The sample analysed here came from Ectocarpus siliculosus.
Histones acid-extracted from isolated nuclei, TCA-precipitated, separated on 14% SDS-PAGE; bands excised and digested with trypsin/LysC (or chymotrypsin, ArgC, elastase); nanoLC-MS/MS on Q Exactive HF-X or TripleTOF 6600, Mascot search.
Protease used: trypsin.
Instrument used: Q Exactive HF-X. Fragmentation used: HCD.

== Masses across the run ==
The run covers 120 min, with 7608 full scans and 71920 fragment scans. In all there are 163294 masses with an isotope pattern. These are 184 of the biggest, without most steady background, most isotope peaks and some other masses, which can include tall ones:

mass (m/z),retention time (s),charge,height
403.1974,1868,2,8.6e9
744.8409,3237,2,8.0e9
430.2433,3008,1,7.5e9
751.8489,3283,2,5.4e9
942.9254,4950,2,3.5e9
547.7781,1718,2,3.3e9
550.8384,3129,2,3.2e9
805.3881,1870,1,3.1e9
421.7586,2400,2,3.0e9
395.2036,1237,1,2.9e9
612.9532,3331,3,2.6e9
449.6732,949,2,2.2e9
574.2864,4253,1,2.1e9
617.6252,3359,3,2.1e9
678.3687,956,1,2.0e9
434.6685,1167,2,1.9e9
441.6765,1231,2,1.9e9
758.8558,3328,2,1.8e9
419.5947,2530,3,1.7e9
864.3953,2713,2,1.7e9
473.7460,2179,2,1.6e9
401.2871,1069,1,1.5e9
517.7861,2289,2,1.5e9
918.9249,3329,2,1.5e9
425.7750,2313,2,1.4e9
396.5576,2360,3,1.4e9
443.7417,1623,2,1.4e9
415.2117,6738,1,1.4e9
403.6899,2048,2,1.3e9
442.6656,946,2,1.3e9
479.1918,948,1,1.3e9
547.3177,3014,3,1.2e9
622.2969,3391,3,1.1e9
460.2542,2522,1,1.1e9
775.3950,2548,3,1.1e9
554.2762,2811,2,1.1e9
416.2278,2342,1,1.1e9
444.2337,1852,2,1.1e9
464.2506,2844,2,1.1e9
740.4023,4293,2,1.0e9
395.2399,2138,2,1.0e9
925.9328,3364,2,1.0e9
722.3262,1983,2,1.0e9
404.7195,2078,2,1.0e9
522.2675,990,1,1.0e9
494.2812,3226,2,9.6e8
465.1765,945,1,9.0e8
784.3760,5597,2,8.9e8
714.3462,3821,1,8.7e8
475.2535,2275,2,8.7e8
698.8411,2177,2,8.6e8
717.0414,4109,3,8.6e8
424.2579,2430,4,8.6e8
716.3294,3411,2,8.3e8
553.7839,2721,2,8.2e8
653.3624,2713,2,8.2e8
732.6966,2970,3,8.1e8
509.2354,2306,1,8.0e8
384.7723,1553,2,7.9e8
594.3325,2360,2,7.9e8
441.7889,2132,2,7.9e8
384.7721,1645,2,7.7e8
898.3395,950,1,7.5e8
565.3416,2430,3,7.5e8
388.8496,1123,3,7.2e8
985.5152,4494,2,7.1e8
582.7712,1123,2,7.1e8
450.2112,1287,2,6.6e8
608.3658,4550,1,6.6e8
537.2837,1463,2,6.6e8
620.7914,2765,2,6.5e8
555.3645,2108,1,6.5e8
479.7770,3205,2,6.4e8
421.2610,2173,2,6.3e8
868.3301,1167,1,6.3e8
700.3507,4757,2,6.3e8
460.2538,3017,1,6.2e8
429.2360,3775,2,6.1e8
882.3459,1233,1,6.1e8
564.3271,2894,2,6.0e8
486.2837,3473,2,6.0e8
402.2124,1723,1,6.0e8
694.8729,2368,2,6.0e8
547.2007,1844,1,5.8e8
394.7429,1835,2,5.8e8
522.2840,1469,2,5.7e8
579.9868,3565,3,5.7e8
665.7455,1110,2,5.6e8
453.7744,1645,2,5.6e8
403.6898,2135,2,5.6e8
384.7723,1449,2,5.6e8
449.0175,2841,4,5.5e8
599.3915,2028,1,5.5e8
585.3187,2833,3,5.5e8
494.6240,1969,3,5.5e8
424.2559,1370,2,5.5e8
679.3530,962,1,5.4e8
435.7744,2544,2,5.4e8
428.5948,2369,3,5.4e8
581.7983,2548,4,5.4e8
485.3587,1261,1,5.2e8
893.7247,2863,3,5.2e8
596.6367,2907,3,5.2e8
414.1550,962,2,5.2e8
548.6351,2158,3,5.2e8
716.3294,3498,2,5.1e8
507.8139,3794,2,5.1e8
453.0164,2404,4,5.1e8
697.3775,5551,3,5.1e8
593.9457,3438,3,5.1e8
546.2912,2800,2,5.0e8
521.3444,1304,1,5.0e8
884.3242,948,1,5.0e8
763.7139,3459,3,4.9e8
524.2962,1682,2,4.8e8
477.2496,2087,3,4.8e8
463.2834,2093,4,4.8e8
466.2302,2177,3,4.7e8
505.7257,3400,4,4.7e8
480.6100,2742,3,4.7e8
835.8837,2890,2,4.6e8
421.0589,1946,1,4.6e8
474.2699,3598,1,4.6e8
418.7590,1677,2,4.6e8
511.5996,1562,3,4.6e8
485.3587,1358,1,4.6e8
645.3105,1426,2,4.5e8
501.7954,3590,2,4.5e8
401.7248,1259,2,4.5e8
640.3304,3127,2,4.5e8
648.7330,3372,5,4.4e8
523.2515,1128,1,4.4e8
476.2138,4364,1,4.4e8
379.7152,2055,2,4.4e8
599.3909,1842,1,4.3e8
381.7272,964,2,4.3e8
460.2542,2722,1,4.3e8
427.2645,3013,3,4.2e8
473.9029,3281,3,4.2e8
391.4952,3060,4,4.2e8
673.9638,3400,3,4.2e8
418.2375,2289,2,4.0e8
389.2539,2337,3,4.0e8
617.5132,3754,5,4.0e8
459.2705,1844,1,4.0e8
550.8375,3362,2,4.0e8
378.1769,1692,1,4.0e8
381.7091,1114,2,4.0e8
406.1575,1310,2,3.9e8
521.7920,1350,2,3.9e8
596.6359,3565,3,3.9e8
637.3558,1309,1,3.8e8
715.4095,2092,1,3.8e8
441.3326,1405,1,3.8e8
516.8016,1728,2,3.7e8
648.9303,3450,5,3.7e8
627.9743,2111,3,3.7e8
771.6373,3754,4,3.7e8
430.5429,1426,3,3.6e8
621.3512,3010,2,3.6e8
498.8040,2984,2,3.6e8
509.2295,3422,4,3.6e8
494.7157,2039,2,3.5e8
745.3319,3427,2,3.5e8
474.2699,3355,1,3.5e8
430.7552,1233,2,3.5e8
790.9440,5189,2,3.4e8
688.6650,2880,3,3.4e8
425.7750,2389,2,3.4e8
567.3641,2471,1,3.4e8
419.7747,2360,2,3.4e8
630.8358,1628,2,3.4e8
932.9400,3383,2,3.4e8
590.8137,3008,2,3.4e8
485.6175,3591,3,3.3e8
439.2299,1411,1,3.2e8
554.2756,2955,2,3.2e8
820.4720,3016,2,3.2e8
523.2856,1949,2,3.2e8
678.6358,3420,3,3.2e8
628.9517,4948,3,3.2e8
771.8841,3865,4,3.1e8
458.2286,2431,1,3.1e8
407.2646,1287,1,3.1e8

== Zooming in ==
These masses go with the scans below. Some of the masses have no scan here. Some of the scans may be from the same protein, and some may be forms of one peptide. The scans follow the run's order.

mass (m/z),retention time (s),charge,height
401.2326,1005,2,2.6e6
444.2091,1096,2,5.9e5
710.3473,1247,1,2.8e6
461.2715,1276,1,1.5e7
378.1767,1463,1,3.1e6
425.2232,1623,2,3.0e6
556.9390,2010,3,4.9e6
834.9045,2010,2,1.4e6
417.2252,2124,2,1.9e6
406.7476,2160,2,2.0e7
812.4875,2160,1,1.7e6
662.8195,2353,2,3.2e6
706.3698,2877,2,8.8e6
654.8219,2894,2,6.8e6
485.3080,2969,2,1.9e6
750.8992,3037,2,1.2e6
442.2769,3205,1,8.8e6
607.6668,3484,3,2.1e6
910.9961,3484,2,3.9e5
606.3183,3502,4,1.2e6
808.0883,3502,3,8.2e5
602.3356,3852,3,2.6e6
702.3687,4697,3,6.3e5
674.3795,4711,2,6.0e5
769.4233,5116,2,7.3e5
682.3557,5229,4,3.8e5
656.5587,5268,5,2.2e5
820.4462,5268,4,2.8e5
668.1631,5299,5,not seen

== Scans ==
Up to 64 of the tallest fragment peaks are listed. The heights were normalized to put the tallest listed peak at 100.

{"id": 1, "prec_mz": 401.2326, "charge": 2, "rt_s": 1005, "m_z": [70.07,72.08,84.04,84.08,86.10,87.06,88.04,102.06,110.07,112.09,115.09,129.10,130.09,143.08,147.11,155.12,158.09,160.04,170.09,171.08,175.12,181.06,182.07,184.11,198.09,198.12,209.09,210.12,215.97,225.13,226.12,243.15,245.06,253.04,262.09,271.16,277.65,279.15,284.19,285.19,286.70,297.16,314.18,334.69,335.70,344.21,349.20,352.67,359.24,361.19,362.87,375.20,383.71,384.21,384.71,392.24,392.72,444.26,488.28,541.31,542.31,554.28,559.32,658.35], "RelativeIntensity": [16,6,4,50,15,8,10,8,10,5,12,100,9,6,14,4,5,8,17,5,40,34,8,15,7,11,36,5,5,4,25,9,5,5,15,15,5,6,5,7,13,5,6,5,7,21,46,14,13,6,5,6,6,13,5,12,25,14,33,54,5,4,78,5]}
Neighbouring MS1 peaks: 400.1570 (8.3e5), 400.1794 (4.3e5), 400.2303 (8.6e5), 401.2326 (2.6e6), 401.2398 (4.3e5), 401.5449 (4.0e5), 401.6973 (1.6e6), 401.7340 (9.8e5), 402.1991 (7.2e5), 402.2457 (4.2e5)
Plausible peptides:
1. NKAEAIR: near certain
Source protein: Band 7 domain-containing protein (Esi_0045_0066, D7G1I4)
Assigned peaks:
* 84.04 = immonium E-18
* 84.08 = immonium K-17
* 86.10 = immonium L/I
* 87.06 = a1
* 102.06 = immonium E
* 112.09 = immonium R-17
* 158.09 = y1-17
* 175.12 = y1
* 225.13 = b2-18
* 226.12 = b2-17
* 243.15 = b2
* 271.16 = y5-18^2
* 297.16 = b3-17
* 314.18 = b3
* 335.70 = y6-17^2
* 344.21 = y6^2
* 359.24 = y3
* 392.72 = parent-17^2
* 488.28 = y4
* 541.31 = y5-18
* 559.32 = y5

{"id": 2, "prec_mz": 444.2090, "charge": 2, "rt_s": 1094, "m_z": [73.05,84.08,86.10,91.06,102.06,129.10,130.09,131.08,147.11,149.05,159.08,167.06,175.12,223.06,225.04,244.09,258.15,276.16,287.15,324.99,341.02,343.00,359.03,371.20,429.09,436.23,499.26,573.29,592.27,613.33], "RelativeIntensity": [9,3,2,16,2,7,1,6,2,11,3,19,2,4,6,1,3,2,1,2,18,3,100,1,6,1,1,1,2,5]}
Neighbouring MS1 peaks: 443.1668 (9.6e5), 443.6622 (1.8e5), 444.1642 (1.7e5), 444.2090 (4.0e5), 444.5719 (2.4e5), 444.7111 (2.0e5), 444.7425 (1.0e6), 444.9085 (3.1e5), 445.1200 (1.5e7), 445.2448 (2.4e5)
Plausible peptides:
1. NEAHFNR: likely
Source protein: Hypothetical acylphosphatase (Esi_0062_0118, D8LR73), if the peptide is right
Assigned peaks:
* 102.06 = immonium E
* 175.12 = y1
* 244.09 = b2
* 287.15 = y4^2
* 436.23 = y3
* 573.29 = y4

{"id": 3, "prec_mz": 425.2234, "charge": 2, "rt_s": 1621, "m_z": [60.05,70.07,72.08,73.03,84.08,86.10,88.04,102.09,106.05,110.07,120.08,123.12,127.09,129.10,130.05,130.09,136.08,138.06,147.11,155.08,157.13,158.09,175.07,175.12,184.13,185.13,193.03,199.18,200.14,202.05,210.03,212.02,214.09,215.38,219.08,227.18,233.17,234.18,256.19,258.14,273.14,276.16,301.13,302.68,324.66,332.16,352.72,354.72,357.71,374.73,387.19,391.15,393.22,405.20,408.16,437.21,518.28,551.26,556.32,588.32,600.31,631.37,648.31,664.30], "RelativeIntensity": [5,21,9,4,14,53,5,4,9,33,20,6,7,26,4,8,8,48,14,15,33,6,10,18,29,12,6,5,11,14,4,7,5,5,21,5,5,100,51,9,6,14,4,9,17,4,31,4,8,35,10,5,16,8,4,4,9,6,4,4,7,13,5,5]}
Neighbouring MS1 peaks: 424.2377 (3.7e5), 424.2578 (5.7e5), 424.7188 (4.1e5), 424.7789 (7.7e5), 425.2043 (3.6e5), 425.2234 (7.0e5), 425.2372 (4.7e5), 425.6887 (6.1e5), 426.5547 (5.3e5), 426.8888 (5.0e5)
Plausible peptides:
1. AM[+15.9949]LIEEK: near certain
Source protein: Band 7 domain-containing protein (Esi_0045_0066, D7G1I4)
Assigned peaks:
* 84.08 = immonium K-17
* 86.10 = immonium L/I
* 129.10 = y1-18
* 130.09 = y1-17
* 147.11 = y1
* 155.08 = b2-64
* 219.08 = b2
* 258.14 = y2-18
* 276.16 = y2
* 387.19 = y3-18
* 393.22 = parent-64^2
* 405.20 = y3
* 518.28 = y4
* 631.37 = y5

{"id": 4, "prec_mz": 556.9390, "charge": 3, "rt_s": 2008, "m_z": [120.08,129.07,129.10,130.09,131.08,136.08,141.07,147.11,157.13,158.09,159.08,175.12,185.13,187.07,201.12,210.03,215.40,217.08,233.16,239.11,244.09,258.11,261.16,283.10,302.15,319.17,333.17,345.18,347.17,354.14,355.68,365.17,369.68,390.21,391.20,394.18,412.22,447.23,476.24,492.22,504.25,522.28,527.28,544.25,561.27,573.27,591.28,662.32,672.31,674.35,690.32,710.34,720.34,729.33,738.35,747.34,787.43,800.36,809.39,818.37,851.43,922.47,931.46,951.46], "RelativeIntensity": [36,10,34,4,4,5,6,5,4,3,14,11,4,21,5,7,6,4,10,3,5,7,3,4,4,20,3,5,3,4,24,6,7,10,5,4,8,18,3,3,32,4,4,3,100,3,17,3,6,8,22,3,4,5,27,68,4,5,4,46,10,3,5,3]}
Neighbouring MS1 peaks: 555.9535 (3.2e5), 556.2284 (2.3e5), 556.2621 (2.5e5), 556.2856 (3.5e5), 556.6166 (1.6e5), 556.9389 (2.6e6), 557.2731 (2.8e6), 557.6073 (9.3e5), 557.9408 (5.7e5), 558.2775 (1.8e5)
Plausible peptides:
1. TDKM[+15.9949]VFIAGEGGGAGSR: near certain
Source protein: Band 7 domain-containing protein (Esi_0045_0066, D7G1I4)
Assigned peaks:
* 120.08 = immonium F
* 129.07 = int(AG)
* 157.13 = int(IA-28)
* 158.09 = y1-17
* 159.08 = int(GE-28)
* 175.12 = y1
* 185.13 = int(IA)
* 187.07 = int(GE)
* 217.08 = b2
* 233.16 = int(FI-28)
* 244.09 = int(GEG)
* 258.11 = int(AGE)
* 261.16 = int(FI)
* 302.15 = y3-17
* 319.17 = y3
* 345.18 = b3
* 365.17 = y9-18^2
* 369.68 = b6^2
* 390.21 = y4
* 394.18 = int(M[+15.9949]VF)
* 447.23 = y5
* 492.22 = b4
* 504.25 = y6
* 522.28 = int(KM[+15.9949]VF)
* 527.28 = b5-64
* 544.25 = y7-17
* 561.27 = y7
* 573.27 = b5-18
* 591.28 = b5
* 672.31 = y8-18
* 674.35 = b6-64
* 690.32 = y8
* 720.34 = b6-18
* 729.33 = y9-18
* 738.35 = b6
* 747.34 = y9
* 800.36 = y10-18
* 818.37 = y10
* 851.43 = b7
* 922.47 = b8
* 931.46 = y11

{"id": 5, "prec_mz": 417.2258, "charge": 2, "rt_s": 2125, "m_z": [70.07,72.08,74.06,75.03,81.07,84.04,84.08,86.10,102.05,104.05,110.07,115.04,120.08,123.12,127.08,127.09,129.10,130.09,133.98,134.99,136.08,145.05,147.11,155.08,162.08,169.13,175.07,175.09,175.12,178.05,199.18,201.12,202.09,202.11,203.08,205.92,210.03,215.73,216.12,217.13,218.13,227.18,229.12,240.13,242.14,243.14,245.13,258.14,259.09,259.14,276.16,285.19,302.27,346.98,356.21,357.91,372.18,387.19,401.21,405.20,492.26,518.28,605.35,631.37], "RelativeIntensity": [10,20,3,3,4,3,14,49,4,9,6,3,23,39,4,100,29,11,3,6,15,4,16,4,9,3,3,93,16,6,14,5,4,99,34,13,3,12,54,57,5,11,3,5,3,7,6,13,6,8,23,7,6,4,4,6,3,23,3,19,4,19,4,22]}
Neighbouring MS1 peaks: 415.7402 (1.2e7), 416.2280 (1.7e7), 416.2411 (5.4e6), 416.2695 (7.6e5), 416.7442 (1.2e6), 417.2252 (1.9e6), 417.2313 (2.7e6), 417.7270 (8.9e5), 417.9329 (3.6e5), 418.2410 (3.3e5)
Relative to scan 3, this peptide measures about 16.00 Da lighter. Recurring here: scan 3's y1, y2, y3, y4 and y5. Moved by the same mass: scan 3's b2 to 203.08.
Plausible peptides:
1. AMLIEEK: near certain
Source protein: Band 7 domain-containing protein (Esi_0045_0066, D7G1I4)
Assigned peaks:
* 84.04 = immonium E-18
* 84.08 = immonium K-17
* 86.10 = immonium L/I
* 102.05 = immonium E
* 104.05 = immonium M
* 129.10 = y1-18
* 130.09 = y1-17
* 147.11 = y1
* 175.09 = a2
* 203.08 = b2
* 258.14 = y2-18
* 276.16 = y2
* 356.21 = int(LIE)
* 372.18 = int(IEE)
* 387.19 = y3-18
* 405.20 = y3
* 518.28 = y4
* 631.37 = y5

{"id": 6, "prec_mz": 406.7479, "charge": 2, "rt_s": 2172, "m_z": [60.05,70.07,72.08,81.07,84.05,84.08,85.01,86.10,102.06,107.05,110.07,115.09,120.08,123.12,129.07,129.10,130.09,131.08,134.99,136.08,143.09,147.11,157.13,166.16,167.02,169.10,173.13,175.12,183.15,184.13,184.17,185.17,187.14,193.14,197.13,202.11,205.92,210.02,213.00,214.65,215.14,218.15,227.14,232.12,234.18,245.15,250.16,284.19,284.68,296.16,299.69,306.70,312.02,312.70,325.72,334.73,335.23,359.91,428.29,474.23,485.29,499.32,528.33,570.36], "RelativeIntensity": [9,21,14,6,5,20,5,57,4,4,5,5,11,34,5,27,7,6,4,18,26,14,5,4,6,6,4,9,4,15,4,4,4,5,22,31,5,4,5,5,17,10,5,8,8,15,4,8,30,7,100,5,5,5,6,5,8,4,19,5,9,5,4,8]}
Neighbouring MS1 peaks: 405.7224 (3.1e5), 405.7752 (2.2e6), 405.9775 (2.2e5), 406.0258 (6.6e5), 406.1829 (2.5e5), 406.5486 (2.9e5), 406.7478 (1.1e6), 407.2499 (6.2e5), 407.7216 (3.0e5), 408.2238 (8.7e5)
Plausible peptides:
1. EIAAPLAK: very likely
Source protein: Band 7 domain-containing protein (Esi_0045_0066, D7G1I4)
Assigned peaks:
* 70.07 = immonium P
* 84.05 = immonium E-18
* 84.08 = immonium K-17
* 86.10 = immonium L/I
* 102.06 = a1
* 129.10 = y1-18
* 130.09 = y1-17
* 147.11 = y1
* 214.65 = y4^2
* 215.14 = a2
* 218.15 = y2
* 296.16 = b3-18
* 428.29 = y4
* 499.32 = y5
* 570.36 = y6

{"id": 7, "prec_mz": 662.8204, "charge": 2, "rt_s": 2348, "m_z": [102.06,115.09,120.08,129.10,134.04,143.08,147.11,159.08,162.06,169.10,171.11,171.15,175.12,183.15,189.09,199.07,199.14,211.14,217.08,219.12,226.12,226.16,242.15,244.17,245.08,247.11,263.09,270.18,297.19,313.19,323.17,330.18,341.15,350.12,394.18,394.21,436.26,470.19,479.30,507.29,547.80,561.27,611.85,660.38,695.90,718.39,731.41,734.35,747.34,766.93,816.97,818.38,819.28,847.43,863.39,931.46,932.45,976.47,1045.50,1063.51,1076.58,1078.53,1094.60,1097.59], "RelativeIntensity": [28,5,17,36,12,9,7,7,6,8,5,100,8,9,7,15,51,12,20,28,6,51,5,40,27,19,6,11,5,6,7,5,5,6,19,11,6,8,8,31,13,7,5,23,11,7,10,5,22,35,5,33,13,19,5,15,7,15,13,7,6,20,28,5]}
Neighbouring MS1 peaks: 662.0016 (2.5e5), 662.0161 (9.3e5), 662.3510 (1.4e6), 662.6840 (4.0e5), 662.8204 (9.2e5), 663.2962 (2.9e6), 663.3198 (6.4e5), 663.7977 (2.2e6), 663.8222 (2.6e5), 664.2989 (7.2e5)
Relative to scan 4, this peptide measures about 344.17 Da lighter. The peaks in common include scan 4's y1, y7, y9, y10 and y11. Moved by the same mass: scan 4's b5 to 247.11 (b2 here), b6 to 394.18 (b3 here).
Plausible peptides:
1. M[+15.9949]VFIAGEGGGAGSR: very likely
Source protein: Band 7 domain-containing protein (Esi_0045_0066, D7G1I4)
Assigned peaks:
* 102.06 = immonium E
* 120.08 = immonium F
* 175.12 = y1
* 219.12 = a2
* 247.11 = b2
* 330.18 = b3-64
* 394.18 = b3
* 561.27 = y7
* 747.34 = y9
* 818.38 = y10
* 931.46 = y11
* 1078.53 = y12

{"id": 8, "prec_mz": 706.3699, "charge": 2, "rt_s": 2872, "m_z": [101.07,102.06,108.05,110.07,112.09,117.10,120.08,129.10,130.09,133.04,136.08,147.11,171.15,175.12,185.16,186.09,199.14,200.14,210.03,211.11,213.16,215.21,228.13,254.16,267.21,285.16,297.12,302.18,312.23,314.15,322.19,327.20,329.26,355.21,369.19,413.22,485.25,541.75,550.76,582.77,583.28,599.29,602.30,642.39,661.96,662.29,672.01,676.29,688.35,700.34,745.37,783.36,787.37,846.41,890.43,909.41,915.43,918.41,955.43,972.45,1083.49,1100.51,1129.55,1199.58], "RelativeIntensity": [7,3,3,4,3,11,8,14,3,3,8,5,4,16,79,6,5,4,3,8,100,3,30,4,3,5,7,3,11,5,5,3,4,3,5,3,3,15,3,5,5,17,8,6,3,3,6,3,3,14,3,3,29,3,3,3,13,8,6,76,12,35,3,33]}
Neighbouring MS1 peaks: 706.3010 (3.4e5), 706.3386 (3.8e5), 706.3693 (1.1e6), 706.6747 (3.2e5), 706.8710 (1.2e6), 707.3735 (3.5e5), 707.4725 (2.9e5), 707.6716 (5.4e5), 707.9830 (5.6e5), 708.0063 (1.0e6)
Plausible peptides:
1. IVVQGQSTGGYFR: near certain
Source protein: Hypothetical acylphosphatase (Esi_0062_0118, D8LR73)
Assigned peaks:
* 101.07 = immonium Q
* 112.09 = immonium R-17
* 120.08 = immonium F
* 136.08 = immonium Y
* 171.15 = int(VV-28)
* 175.12 = y1
* 185.16 = a2
* 186.09 = int(QG)
* 199.14 = int(VV)
* 200.14 = int(VQ-28)
* 213.16 = b2
* 228.13 = int(VQ)
* 285.16 = int(VQG)
* 312.23 = b3
* 314.15 = int(QGQ)
* 322.19 = y2
* 327.20 = int(VVQ)
* 413.22 = int(VQGQ)
* 485.25 = y3
* 541.75 = y10-18^2
* 550.76 = y10^2
* 599.29 = y5
* 700.34 = y6
* 787.37 = y7
* 915.43 = y8
* 955.43 = y9-17
* 972.45 = y9
* 1083.49 = y10-17
* 1100.51 = y10
* 1199.58 = y11

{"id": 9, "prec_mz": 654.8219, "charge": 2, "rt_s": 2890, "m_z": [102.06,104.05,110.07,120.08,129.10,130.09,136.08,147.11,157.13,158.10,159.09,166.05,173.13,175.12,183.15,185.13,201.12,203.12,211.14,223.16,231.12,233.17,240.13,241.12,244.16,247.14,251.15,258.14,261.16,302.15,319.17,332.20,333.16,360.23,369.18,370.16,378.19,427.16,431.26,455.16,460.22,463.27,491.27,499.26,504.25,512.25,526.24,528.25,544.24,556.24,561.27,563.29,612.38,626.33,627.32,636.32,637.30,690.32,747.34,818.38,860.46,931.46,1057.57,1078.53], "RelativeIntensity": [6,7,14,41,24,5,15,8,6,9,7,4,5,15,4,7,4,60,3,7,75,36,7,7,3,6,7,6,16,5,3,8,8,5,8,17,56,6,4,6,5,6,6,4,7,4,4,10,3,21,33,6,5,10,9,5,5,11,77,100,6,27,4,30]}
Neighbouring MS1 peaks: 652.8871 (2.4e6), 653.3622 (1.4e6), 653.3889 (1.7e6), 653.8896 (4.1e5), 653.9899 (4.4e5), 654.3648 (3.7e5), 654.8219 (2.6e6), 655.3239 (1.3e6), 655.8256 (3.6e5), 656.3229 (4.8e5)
Compared with scan 7, the neutral mass is about 16.00 Da lighter. Shared peaks include that scan's y1, y7, y9, y10, y11 and y12. Shifted by that mass: that scan's b2 to 231.12, b3 to 378.19.
Plausible peptides:
1. MVFIAGEGGGAGSR: near certain
Source protein: Band 7 domain-containing protein (Esi_0045_0066, D7G1I4)
Assigned peaks:
* 102.06 = immonium E
* 104.05 = immonium M
* 120.08 = immonium F
* 157.13 = int(IA-28)
* 175.12 = y1
* 185.13 = int(IA)
* 203.12 = a2
* 231.12 = b2
* 233.17 = int(FI-28)
* 247.14 = int(VF)
* 261.16 = int(FI)
* 319.17 = y3
* 332.20 = int(FIA)
* 360.23 = int(VFI)
* 378.19 = b3
* 431.26 = int(VFIA)
* 463.27 = a4
* 491.27 = b4
* 504.25 = y6
* 544.24 = y7-17
* 561.27 = y7
* 690.32 = y8
* 747.34 = y9
* 818.38 = y10
* 931.46 = y11
* 1078.53 = y12

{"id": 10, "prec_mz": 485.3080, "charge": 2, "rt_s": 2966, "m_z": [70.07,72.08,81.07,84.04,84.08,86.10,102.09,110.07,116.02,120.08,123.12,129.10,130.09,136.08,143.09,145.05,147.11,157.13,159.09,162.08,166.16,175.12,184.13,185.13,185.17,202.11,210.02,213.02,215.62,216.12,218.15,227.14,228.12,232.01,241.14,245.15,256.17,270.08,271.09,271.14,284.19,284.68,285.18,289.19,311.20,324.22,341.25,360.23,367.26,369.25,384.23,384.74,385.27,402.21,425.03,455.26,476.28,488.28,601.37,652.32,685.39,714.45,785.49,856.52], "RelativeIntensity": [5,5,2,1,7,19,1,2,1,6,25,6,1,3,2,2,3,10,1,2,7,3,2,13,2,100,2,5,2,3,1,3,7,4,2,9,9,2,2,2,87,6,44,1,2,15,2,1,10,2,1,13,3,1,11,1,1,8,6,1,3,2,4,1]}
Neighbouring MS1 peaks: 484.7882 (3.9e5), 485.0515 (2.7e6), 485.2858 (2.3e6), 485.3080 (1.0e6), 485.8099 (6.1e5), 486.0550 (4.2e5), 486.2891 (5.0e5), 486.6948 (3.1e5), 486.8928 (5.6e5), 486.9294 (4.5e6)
Plausible peptides:
1. LAALLGAAAAK: near certain
Source protein: Band 7 domain-containing protein (Esi_0045_0066, D7G1I4)
Assigned peaks:
* 84.08 = immonium K-17
* 86.10 = immonium L/I
* 129.10 = y1-18
* 130.09 = y1-17
* 147.11 = y1
* 157.13 = a2
* 185.13 = b2
* 218.15 = y2
* 256.17 = b3
* 289.19 = y3
* 360.23 = y4
* 369.25 = b4
* 384.74 = y9-17^2
* 488.28 = y6
* 601.37 = y7
* 714.45 = y8
* 785.49 = y9
* 856.52 = y10

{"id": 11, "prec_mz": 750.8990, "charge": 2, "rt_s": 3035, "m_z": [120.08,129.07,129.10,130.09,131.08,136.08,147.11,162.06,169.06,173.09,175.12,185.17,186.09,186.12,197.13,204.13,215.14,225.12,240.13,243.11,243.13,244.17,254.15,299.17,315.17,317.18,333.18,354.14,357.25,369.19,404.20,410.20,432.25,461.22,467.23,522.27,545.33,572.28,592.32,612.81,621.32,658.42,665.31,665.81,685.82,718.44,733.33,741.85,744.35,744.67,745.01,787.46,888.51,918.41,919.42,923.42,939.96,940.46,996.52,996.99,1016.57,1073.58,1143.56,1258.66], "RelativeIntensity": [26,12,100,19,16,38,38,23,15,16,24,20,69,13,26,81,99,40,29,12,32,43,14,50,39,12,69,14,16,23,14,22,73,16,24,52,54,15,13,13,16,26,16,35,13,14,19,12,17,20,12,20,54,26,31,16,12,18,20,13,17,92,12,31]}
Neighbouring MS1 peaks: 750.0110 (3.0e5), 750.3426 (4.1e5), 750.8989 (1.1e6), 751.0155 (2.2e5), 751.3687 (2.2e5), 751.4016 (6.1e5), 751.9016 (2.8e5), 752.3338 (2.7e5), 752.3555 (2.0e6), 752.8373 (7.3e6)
Plausible peptides:
1. ELGQGQTEIIVEGK: near certain
Source protein: Hypothetical acylphosphatase (Esi_0062_0118, D8LR73)
Assigned peaks:
* 129.10 = y1-18
* 130.09 = y1-17
* 147.11 = y1
* 186.09 = int(GQ)
* 186.12 = y2-18
* 204.13 = y2
* 215.14 = a2
* 225.12 = b2-18
* 243.11 = int(GQG)
* 243.13 = b2
* 299.17 = int(LGQ)
* 315.17 = y3-18
* 333.18 = y3
* 410.20 = b4-18
* 432.25 = y4
* 467.23 = b5-18
* 545.33 = y5
* 592.32 = y11-18^2
* 621.32 = y12-17^2
* 658.42 = y6
* 787.46 = y7
* 888.51 = y8
* 1016.57 = y9
* 1073.58 = y10
* 1258.66 = y12

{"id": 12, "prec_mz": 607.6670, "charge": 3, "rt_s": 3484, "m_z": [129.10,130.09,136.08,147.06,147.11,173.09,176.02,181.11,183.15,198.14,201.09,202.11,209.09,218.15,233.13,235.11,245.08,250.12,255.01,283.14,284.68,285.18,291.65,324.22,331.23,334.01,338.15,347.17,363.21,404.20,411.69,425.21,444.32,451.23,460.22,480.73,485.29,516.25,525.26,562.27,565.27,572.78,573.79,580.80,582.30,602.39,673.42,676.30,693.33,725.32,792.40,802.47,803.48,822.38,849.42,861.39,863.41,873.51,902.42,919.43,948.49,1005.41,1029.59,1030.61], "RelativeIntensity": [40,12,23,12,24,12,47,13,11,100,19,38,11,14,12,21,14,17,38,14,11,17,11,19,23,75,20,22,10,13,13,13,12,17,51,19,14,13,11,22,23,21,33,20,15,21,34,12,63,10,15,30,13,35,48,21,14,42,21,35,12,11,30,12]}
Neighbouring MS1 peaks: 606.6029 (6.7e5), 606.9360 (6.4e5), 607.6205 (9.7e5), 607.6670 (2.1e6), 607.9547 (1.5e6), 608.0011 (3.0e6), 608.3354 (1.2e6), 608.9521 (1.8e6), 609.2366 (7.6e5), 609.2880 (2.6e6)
Plausible peptides:
1. AHEINQVGVAEASAILAK: near certain
Source protein: Band 7 domain-containing protein (Esi_0045_0066, D7G1I4)
Assigned peaks:
* 129.10 = y1-18
* 130.09 = y1-17
* 147.11 = y1
* 181.11 = a2
* 218.15 = y2
* 283.14 = b5^2
* 331.23 = y3
* 338.15 = b3
* 347.17 = b6^2
* 425.21 = b8^2
* 444.32 = y4
* 451.23 = b4
* 565.27 = b5
* 602.39 = y6
* 673.42 = y7
* 693.33 = b6
* 792.40 = b7
* 802.47 = y8
* 849.42 = b8
* 873.51 = y9
* 948.49 = b9
* 1029.59 = y11

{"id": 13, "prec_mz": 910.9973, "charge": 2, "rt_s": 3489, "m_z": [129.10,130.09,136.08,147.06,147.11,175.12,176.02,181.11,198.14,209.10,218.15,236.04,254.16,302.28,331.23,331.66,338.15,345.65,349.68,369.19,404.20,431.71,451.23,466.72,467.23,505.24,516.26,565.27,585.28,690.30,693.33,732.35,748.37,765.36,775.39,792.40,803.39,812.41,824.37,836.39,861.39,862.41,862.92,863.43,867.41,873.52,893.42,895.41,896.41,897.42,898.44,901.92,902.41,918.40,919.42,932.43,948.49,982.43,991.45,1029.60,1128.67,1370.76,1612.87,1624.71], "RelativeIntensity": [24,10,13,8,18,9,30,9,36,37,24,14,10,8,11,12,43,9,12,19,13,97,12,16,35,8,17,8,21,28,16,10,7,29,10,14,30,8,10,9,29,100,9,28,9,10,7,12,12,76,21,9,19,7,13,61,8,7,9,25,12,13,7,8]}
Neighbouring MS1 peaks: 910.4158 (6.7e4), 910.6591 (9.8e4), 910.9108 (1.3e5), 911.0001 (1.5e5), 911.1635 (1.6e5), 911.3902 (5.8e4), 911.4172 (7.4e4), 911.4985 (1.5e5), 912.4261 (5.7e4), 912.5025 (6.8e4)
The same neutral mass as scan 12, in a different charge state and at about the same time. Shared peaks include scan 12's b6, b7, b9, y1, y2, y3, y9 and y11.
Plausible peptides:
1. AHEINQVGVAEASAILAK: near certain
Source protein: Band 7 domain-containing protein (Esi_0045_0066, D7G1I4)
Assigned peaks:
* 129.10 = y1-18
* 130.09 = y1-17
* 147.11 = y1
* 181.11 = a2
* 209.10 = b2
* 218.15 = y2
* 331.23 = y3
* 338.15 = b3
* 451.23 = b4
* 565.27 = b5
* 693.33 = b6
* 792.40 = b7
* 873.52 = y9
* 948.49 = b9
* 1029.60 = y11
* 1128.67 = y12
* 1370.76 = y14
* 1612.87 = y16

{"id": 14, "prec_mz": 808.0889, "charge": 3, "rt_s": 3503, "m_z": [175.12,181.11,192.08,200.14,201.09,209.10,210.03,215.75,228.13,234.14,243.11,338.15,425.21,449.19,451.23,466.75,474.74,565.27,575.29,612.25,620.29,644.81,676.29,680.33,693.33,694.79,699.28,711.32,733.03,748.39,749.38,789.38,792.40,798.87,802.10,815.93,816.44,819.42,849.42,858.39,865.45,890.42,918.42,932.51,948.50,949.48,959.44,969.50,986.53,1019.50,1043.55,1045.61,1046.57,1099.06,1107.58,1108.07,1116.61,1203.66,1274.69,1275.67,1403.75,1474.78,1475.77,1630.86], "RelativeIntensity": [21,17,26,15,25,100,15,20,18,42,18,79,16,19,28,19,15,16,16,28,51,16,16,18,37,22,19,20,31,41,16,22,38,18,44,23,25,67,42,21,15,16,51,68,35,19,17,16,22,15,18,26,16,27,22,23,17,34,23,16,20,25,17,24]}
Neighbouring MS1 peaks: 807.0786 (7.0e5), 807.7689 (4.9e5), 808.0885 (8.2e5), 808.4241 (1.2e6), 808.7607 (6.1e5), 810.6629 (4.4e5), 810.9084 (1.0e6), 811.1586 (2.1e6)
Against scan 13, the neutral mass is about 601.26 Da heavier. Recurring here: scan 13's b2, b3, b4, b5, b6, b7 and b9. Shifted by that mass: that scan's y1 to 748.39 (y7 here), y2 to 819.42 (y8 here), y3 to 932.51 (y9 here), y9 to 1474.78 (y15 here), y11 to 1630.86 (y17 here).
Plausible peptides:
1. AHEINQVGVAEASAILAKGEAESK: near certain
Source protein: Band 7 domain-containing protein (Esi_0045_0066, D7G1I4)
Assigned peaks:
* 181.11 = a2
* 200.14 = int(AK)
* 201.09 = int(AE)
* 209.10 = b2
* 228.13 = int(IN)
* 234.14 = y2
* 243.11 = int(NQ)
* 338.15 = b3
* 425.21 = b8^2
* 451.23 = b4
* 466.75 = y9^2
* 474.74 = b9^2
* 565.27 = b5
* 620.29 = y6
* 644.81 = b13-18^2
* 680.33 = b14-18^2
* 693.33 = b6
* 748.39 = y7
* 792.40 = b7
* 802.10 = parent-18^3
* 815.93 = y17^2
* 819.42 = y8
* 849.42 = b8
* 932.51 = y9
* 948.50 = b9
* 986.53 = y20^2
* 1099.06 = y22-17^2
* 1107.58 = y22^2
* 1116.61 = y11
* 1203.66 = y12
* 1274.69 = y13
* 1403.75 = y14
* 1474.78 = y15
* 1630.86 = y17

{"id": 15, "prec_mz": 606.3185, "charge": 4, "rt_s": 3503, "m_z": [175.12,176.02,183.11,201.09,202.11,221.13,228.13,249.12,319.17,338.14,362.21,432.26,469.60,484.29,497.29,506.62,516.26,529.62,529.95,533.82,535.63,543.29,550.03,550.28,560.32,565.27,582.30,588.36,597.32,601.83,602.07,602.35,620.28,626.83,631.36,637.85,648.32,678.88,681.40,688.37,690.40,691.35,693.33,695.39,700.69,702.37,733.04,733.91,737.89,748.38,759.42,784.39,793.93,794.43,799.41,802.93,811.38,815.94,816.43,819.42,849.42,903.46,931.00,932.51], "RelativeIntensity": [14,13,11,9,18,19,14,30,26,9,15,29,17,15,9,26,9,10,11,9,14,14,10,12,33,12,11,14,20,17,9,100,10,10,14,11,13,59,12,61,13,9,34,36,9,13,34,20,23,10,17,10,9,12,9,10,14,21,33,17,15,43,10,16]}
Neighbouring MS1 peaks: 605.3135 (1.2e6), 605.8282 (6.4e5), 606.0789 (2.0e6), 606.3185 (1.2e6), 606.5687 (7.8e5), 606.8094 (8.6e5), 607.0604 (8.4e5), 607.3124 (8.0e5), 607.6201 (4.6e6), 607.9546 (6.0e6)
The same neutral mass as scan 14, at another charge and at about the same time. The peaks in common include scan 14's b5, b6, b8, y6, y7, y8, y9 and y17^2.
Plausible peptides:
1. AHEINQVGVAEASAILAKGEAESK: near certain
Source protein: Band 7 domain-containing protein (Esi_0045_0066, D7G1I4)
Assigned peaks:
* 338.14 = b3
* 565.27 = b5
* 620.28 = y6
* 637.85 = y13^2
* 693.33 = b6
* 702.37 = y14^2
* 737.89 = y15^2
* 748.38 = y7
* 815.94 = y17^2
* 816.43 = y17^2 isotope
* 819.42 = y8
* 849.42 = b8
* 932.51 = y9

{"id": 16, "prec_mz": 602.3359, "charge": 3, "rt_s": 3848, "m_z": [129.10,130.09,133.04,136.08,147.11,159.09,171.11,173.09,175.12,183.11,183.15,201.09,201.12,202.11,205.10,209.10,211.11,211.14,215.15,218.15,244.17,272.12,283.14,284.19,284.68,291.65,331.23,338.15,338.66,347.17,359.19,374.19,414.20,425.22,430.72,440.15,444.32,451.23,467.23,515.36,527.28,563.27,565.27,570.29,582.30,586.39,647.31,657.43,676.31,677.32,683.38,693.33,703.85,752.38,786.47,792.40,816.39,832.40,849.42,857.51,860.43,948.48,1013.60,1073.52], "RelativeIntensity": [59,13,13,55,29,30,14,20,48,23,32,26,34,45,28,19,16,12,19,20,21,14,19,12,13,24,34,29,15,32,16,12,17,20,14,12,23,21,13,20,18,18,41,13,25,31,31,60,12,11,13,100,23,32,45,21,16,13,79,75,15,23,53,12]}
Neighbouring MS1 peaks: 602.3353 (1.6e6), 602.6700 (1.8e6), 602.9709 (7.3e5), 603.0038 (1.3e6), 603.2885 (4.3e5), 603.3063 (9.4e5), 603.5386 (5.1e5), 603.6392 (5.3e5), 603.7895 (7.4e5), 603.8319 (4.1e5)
Plausible peptides:
1. AHEINQVGVAEAAAILAK: near certain
Source protein: a variant or close relative of Band 7 domain-containing protein (Esi_0045_0066, D7G1I4)
Assigned peaks:
* 129.10 = y1-18
* 130.09 = y1-17
* 147.11 = y1
* 171.11 = int(VA)
* 173.09 = int(AE-28)
* 201.09 = int(AE)
* 201.12 = y2-17
* 209.10 = b2
* 218.15 = y2
* 272.12 = int(AEA)
* 283.14 = b5^2
* 331.23 = y3
* 338.15 = b3
* 338.66 = b6-17^2
* 347.17 = b6^2
* 425.22 = b8^2
* 444.32 = y4
* 451.23 = b4
* 515.36 = y5
* 565.27 = b5
* 586.39 = y6
* 657.43 = y7
* 676.31 = b6-17
* 693.33 = b6
* 786.47 = y8
* 792.40 = b7
* 832.40 = b8-17
* 849.42 = b8
* 857.51 = y9
* 948.48 = b9
* 1013.60 = y11

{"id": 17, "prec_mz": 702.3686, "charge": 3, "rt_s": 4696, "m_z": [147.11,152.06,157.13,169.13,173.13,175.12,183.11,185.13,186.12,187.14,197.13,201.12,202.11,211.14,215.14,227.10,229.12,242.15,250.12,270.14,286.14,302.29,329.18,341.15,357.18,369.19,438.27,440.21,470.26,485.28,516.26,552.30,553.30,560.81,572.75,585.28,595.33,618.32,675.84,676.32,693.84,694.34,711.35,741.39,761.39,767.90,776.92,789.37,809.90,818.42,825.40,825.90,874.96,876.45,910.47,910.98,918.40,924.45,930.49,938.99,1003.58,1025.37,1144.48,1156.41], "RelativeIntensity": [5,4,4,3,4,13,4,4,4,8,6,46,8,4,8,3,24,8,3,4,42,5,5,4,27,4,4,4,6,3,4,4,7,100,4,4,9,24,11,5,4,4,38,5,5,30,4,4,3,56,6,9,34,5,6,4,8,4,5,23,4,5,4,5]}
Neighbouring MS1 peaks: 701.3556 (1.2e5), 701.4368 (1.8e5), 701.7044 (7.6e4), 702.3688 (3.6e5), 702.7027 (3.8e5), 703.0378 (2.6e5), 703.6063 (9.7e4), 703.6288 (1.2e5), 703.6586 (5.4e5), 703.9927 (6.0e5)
Plausible peptides:
1. DLGALTIADDPLVTDRYTR: near certain
Source protein: Dual-specificity tyrosine-phosphorylation regulated kinase (PK, D7G593)
Assigned peaks:
* 157.13 = int(AL-28)
* 175.12 = y1
* 185.13 = int(AL)
* 187.14 = int(LT-28)
* 197.13 = int(LT-18)
* 201.12 = a2
* 211.14 = int(PL)
* 215.14 = int(LT)
* 229.12 = b2
* 242.15 = int(LGA)
* 286.14 = b3
* 329.18 = a4
* 357.18 = b4
* 470.26 = b5
* 552.30 = y9-17^2
* 553.30 = b6-18
* 560.81 = y9^2
* 595.33 = y4
* 618.32 = y10^2
* 675.84 = y11^2
* 711.35 = y12^2
* 767.90 = y13^2
* 809.90 = y14-17^2
* 818.42 = y14^2
* 874.96 = y15^2
* 910.47 = y7
* 938.99 = y17^2

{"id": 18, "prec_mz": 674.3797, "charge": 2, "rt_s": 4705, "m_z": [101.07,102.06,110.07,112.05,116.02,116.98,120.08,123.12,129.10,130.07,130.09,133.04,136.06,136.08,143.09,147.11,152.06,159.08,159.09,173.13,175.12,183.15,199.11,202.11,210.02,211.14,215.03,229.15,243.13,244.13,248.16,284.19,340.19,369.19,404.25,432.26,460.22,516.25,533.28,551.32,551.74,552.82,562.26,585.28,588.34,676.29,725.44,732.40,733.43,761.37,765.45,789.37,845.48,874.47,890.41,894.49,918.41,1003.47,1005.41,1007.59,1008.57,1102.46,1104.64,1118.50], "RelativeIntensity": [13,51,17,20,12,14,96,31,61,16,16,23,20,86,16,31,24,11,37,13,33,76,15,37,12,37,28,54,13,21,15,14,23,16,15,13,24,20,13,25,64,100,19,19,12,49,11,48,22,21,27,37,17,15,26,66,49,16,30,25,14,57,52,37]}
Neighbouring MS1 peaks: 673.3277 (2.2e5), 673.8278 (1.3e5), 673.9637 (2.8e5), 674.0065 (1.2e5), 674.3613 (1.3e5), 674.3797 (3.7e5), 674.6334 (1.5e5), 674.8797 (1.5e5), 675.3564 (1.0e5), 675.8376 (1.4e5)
Plausible peptides:
1. SGVPLETIFGVTK: near certain
Source protein: Uncharacterized protein (Esi_0018_0021, D7FNG0)
Assigned peaks:
* 102.06 = immonium E
* 120.08 = immonium F
* 129.10 = y1-18
* 130.09 = y1-17
* 147.11 = y1
* 244.13 = b3
* 248.16 = y2
* 340.19 = int(PLE)
* 404.25 = y4
* 551.32 = y5
* 552.82 = y10^2
* 765.45 = y7
* 894.49 = y8
* 1007.59 = y9
* 1104.64 = y10

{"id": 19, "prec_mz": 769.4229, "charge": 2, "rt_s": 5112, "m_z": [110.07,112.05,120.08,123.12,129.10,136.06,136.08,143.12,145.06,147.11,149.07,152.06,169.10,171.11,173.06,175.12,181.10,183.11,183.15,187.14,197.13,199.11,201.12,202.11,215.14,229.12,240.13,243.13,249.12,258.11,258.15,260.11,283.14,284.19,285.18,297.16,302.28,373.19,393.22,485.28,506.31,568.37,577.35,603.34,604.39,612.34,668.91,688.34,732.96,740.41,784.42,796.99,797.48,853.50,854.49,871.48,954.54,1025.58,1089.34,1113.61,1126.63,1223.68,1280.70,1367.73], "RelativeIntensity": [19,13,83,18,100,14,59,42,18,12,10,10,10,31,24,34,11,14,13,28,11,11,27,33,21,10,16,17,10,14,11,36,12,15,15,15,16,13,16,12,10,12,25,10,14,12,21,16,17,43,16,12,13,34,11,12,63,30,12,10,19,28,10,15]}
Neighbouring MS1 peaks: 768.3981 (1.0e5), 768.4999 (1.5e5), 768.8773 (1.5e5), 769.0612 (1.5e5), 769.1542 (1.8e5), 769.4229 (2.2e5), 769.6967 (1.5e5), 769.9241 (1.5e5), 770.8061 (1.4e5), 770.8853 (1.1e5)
Plausible peptides:
1. GLSGPTATLYALAFR: near certain
Source protein: Dual-specificity tyrosine-phosphorylation regulated kinase (PK, D7G593)
Assigned peaks:
* 120.08 = immonium F
* 136.08 = immonium Y
* 143.12 = a2
* 145.06 = int(SG)
* 171.11 = b2
* 175.12 = y1
* 181.10 = int(PT-18)
* 183.11 = int(LS-18)
* 187.14 = int(TL-28)
* 197.13 = int(TL-18)
* 199.11 = int(PT)
* 201.12 = int(LS)
* 215.14 = int(TL)
* 240.13 = b3-18
* 258.15 = b3
* 297.16 = b4-18
* 393.22 = y3
* 506.31 = y4
* 577.35 = y5
* 603.34 = y11-18^2
* 612.34 = y11^2
* 740.41 = y6
* 853.50 = y7
* 954.54 = y8
* 1025.58 = y9
* 1126.63 = y10
* 1223.68 = y11
* 1280.70 = y12
* 1367.73 = y13

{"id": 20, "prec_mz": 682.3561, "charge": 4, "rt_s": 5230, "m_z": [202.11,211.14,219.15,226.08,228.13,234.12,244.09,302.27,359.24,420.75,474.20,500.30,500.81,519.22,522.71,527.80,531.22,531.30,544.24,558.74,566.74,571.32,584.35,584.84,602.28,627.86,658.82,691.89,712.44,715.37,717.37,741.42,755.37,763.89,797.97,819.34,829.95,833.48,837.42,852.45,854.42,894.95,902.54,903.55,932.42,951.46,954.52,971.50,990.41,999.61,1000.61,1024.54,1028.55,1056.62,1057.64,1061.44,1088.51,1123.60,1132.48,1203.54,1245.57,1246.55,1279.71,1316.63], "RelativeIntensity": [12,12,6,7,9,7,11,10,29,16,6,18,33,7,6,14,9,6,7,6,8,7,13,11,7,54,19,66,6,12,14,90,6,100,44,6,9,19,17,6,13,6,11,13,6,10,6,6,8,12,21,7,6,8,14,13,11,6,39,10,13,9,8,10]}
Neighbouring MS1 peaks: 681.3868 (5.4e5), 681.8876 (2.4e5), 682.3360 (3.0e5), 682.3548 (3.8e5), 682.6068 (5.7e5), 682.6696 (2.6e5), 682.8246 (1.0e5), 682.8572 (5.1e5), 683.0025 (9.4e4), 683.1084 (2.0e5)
Plausible peptides:
1. GDSFQHFGNAAIVQSIVDRLPDIAR: near certain
Source protein: Band 7 domain-containing protein (Esi_0045_0066, D7G1I4)
Assigned peaks:
* 211.14 = int(LP)
* 228.13 = int(VQ)
* 359.24 = y3
* 420.75 = y7^2
* 522.71 = b10-17^2
* 527.80 = y9^2
* 531.22 = b10^2
* 566.74 = b11^2
* 571.32 = y5
* 584.35 = y10^2
* 627.86 = y11^2
* 691.89 = y12^2
* 741.42 = y13^2
* 797.97 = y14^2
* 819.34 = b7
* 833.48 = y15^2
* 990.41 = b9
* 1061.44 = b10
* 1132.48 = b11
* 1245.57 = b12

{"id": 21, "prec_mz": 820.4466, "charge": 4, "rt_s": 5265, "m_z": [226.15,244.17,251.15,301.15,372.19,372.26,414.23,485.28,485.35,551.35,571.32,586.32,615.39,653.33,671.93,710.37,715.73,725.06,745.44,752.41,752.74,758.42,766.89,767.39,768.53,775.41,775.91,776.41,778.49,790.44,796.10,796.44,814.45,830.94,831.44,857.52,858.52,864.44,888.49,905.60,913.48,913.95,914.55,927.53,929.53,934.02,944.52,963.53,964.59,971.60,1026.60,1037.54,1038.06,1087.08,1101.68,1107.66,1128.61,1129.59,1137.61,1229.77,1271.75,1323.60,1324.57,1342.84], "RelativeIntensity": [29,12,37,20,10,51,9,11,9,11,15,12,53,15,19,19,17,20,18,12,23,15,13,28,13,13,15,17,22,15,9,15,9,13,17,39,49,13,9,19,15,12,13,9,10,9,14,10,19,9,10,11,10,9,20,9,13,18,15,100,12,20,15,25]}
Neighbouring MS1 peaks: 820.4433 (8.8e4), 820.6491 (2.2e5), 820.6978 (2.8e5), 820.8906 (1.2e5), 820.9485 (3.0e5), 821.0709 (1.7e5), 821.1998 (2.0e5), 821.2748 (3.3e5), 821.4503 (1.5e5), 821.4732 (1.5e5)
Plausible peptides:
1. VLELRGDAFQHFGNAAVVQSIVDKLPDIAR: toss-up
Source protein: a variant or close relative of Band 7 domain-containing protein (Esi_0045_0066, D7G1I4), if the peptide is right
Assigned peaks:
* 485.28 = y13^3
* 571.32 = y5
* 913.48 = b17^2
* 927.53 = y8
* 1026.60 = y9
* 1129.59 = b10

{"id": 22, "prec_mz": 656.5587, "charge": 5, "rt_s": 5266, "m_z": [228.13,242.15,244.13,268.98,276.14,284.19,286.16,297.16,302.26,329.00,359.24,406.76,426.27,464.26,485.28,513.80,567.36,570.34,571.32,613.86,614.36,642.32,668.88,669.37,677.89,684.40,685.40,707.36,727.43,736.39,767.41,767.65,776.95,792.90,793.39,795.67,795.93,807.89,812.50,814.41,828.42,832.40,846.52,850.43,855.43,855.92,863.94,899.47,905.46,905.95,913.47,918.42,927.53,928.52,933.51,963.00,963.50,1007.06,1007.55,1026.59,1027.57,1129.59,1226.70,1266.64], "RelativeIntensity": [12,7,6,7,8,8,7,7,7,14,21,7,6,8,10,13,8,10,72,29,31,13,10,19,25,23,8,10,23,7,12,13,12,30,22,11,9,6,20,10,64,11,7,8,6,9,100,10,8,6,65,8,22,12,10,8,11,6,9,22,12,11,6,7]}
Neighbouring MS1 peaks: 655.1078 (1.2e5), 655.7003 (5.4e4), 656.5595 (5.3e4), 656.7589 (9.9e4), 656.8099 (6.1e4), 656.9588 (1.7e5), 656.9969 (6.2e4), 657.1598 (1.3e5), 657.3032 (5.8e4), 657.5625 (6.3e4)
Plausible peptides:
1. VLELRGDAFQHFGNAAVVQSIVDKLPDIAR: near certain
Source protein: a variant or close relative of Band 7 domain-containing protein (Esi_0045_0066, D7G1I4)
Assigned peaks:
* 228.13 = int(VQ)
* 242.15 = int(AAV)
* 244.13 = int(DK)
* 276.14 = int(FQ)
* 286.16 = y5^2
* 359.24 = y3
* 406.76 = y7^2
* 464.26 = y8^2
* 485.28 = y13^3
* 513.80 = y9^2
* 570.34 = y10^2
* 571.32 = y5
* 613.86 = y11^2
* 614.36 = y11^2 isotope
* 668.88 = y12-18^2
* 669.37 = y12-17^2
* 677.89 = y12^2
* 684.40 = y6
* 707.36 = b12^2
* 727.43 = y13^2
* 776.95 = y14^2
* 792.90 = b14^2
* 812.50 = y7
* 828.42 = b15^2
* 855.43 = b16-17^2
* 863.94 = b16^2
* 913.47 = b17^2
* 927.53 = y8
* 963.00 = b18^2
* 963.50 = b18^2 isotope
* 1007.06 = y19^2
* 1026.59 = y9
* 1129.59 = b10
* 1226.70 = y11
* 1266.64 = b11

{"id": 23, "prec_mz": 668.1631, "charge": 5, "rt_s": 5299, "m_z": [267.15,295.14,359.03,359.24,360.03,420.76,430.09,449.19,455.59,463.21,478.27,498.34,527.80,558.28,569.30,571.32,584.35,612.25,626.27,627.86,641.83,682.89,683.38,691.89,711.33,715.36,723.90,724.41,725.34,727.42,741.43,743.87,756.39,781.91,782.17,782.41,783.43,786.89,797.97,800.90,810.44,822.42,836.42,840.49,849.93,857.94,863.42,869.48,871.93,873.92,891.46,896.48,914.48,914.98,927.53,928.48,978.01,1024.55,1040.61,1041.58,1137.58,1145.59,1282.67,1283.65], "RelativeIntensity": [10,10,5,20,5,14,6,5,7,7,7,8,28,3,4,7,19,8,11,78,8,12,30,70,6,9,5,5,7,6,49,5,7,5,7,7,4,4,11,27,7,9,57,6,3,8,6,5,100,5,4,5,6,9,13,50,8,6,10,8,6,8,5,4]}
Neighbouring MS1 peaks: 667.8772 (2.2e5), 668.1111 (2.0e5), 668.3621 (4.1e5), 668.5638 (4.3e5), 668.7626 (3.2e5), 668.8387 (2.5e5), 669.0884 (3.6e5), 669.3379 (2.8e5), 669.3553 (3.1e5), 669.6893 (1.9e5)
Relative to scan 20, the neutral mass is about 610.38 Da heavier. Shared peaks include that scan's y5, y7^2, y9^2, y10^2, y11^2, y12^2, y13^2 and y14^2. Shifted by that mass, divided by the ion's charge: that scan's b10^2 to 836.42 (b15^2 here), b11^2 to 871.93 (b16^2 here).
Plausible peptides:
1. VLELRGDSFQHFGNAAIVQSIVDRLPDIAR: near certain
Source protein: Band 7 domain-containing protein (Esi_0045_0066, D7G1I4)
Assigned peaks:
* 359.24 = y3
* 420.76 = y7^2
* 478.27 = y8^2
* 527.80 = y9^2
* 571.32 = y5
* 584.35 = y10^2
* 627.86 = y11^2
* 641.83 = b11^2
* 682.89 = y12-18^2
* 683.38 = y12-17^2
* 691.89 = y12^2
* 715.36 = b12^2
* 741.43 = y13^2
* 743.87 = b13^2
* 783.43 = b7
* 797.97 = y14^2
* 800.90 = b14^2
* 836.42 = b15^2
* 863.42 = b16-17^2
* 871.93 = b16^2
* 928.48 = b17^2
* 978.01 = b18^2
* 1145.59 = b10

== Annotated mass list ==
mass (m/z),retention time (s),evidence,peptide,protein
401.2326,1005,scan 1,NKAEAIR,Band 7 domain-containing protein (D7G1I4)
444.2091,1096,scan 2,NEAHFNR (uncertain),"Hypothetical acylphosphatase (D8LR73), if the peptide is right"
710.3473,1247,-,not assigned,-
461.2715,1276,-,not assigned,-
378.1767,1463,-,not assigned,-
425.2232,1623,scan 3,AM[+15.9949]LIEEK,Band 7 domain-containing protein (D7G1I4)
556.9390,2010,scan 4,TDKM[+15.9949]VFIAGEGGGAGSR,Band 7 domain-containing protein (D7G1I4)
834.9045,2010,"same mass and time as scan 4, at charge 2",TDKM[+15.9949]VFIAGEGGGAGSR,Band 7 domain-containing protein (D7G1I4)
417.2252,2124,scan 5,AMLIEEK,Band 7 domain-containing protein (D7G1I4)
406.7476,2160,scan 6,EIAAPLAK,Band 7 domain-containing protein (D7G1I4)
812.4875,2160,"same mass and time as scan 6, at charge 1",EIAAPLAK,Band 7 domain-containing protein (D7G1I4)
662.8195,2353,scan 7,M[+15.9949]VFIAGEGGGAGSR,Band 7 domain-containing protein (D7G1I4)
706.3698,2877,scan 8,IVVQGQSTGGYFR,Hypothetical acylphosphatase (D8LR73)
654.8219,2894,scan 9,MVFIAGEGGGAGSR,Band 7 domain-containing protein (D7G1I4)
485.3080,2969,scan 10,LAALLGAAAAK,Band 7 domain-containing protein (D7G1I4)
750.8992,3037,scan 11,ELGQGQTEIIVEGK,Hypothetical acylphosphatase (D8LR73)
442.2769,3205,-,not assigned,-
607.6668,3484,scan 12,AHEINQVGVAEASAILAK,Band 7 domain-containing protein (D7G1I4)
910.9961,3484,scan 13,AHEINQVGVAEASAILAK,Band 7 domain-containing protein (D7G1I4)
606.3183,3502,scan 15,AHEINQVGVAEASAILAKGEAESK,Band 7 domain-containing protein (D7G1I4)
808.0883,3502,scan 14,AHEINQVGVAEASAILAKGEAESK,Band 7 domain-containing protein (D7G1I4)
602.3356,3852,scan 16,AHEINQVGVAEAAAILAK,a variant or close relative of Band 7 domain-containing protein (D7G1I4)
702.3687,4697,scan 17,DLGALTIADDPLVTDRYTR,Dual-specificity tyrosine-phosphorylation regulated kinase (D7G593)
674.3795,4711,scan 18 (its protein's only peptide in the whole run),SGVPLETIFGVTK,Uncharacterized protein (D7FNG0) (rests on one peptide)
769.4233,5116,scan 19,GLSGPTATLYALAFR,Dual-specificity tyrosine-phosphorylation regulated kinase (D7G593)
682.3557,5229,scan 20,GDSFQHFGNAAIVQSIVDRLPDIAR,Band 7 domain-containing protein (D7G1I4)
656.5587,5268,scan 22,VLELRGDAFQHFGNAAVVQSIVDKLPDIAR,a variant or close relative of Band 7 domain-containing protein (D7G1I4)
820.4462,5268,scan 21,VLELRGDAFQHFGNAAVVQSIVDKLPDIAR (uncertain),"a variant or close relative of Band 7 domain-containing protein (D7G1I4), if the peptide is right"
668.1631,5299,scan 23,VLELRGDSFQHFGNAAIVQSIVDRLPDIAR,Band 7 domain-containing protein (D7G1I4)

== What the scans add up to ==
- Scans 1, 3, 4, 5, 6, 7, 9, 10, 12, 13, 14, 15, 16, 20, 22 and 23: 12 peptides of Band 7 domain-containing protein (Esi_0045_0066, D7G1I4) or of its close relatives. Scan 21 may belong here too.
- Scans 8 and 11: 2 peptides of Hypothetical acylphosphatase (Esi_0062_0118, D8LR73). These scans cover residues 98-110 and 129-142 of its 197 residues. Scan 2 may belong here too.
- Scans 17 and 19: 2 peptides of Dual-specificity tyrosine-phosphorylation regulated kinase (PK, D7G593). These scans cover residues 41-55 and 595-613 of its 1467 residues.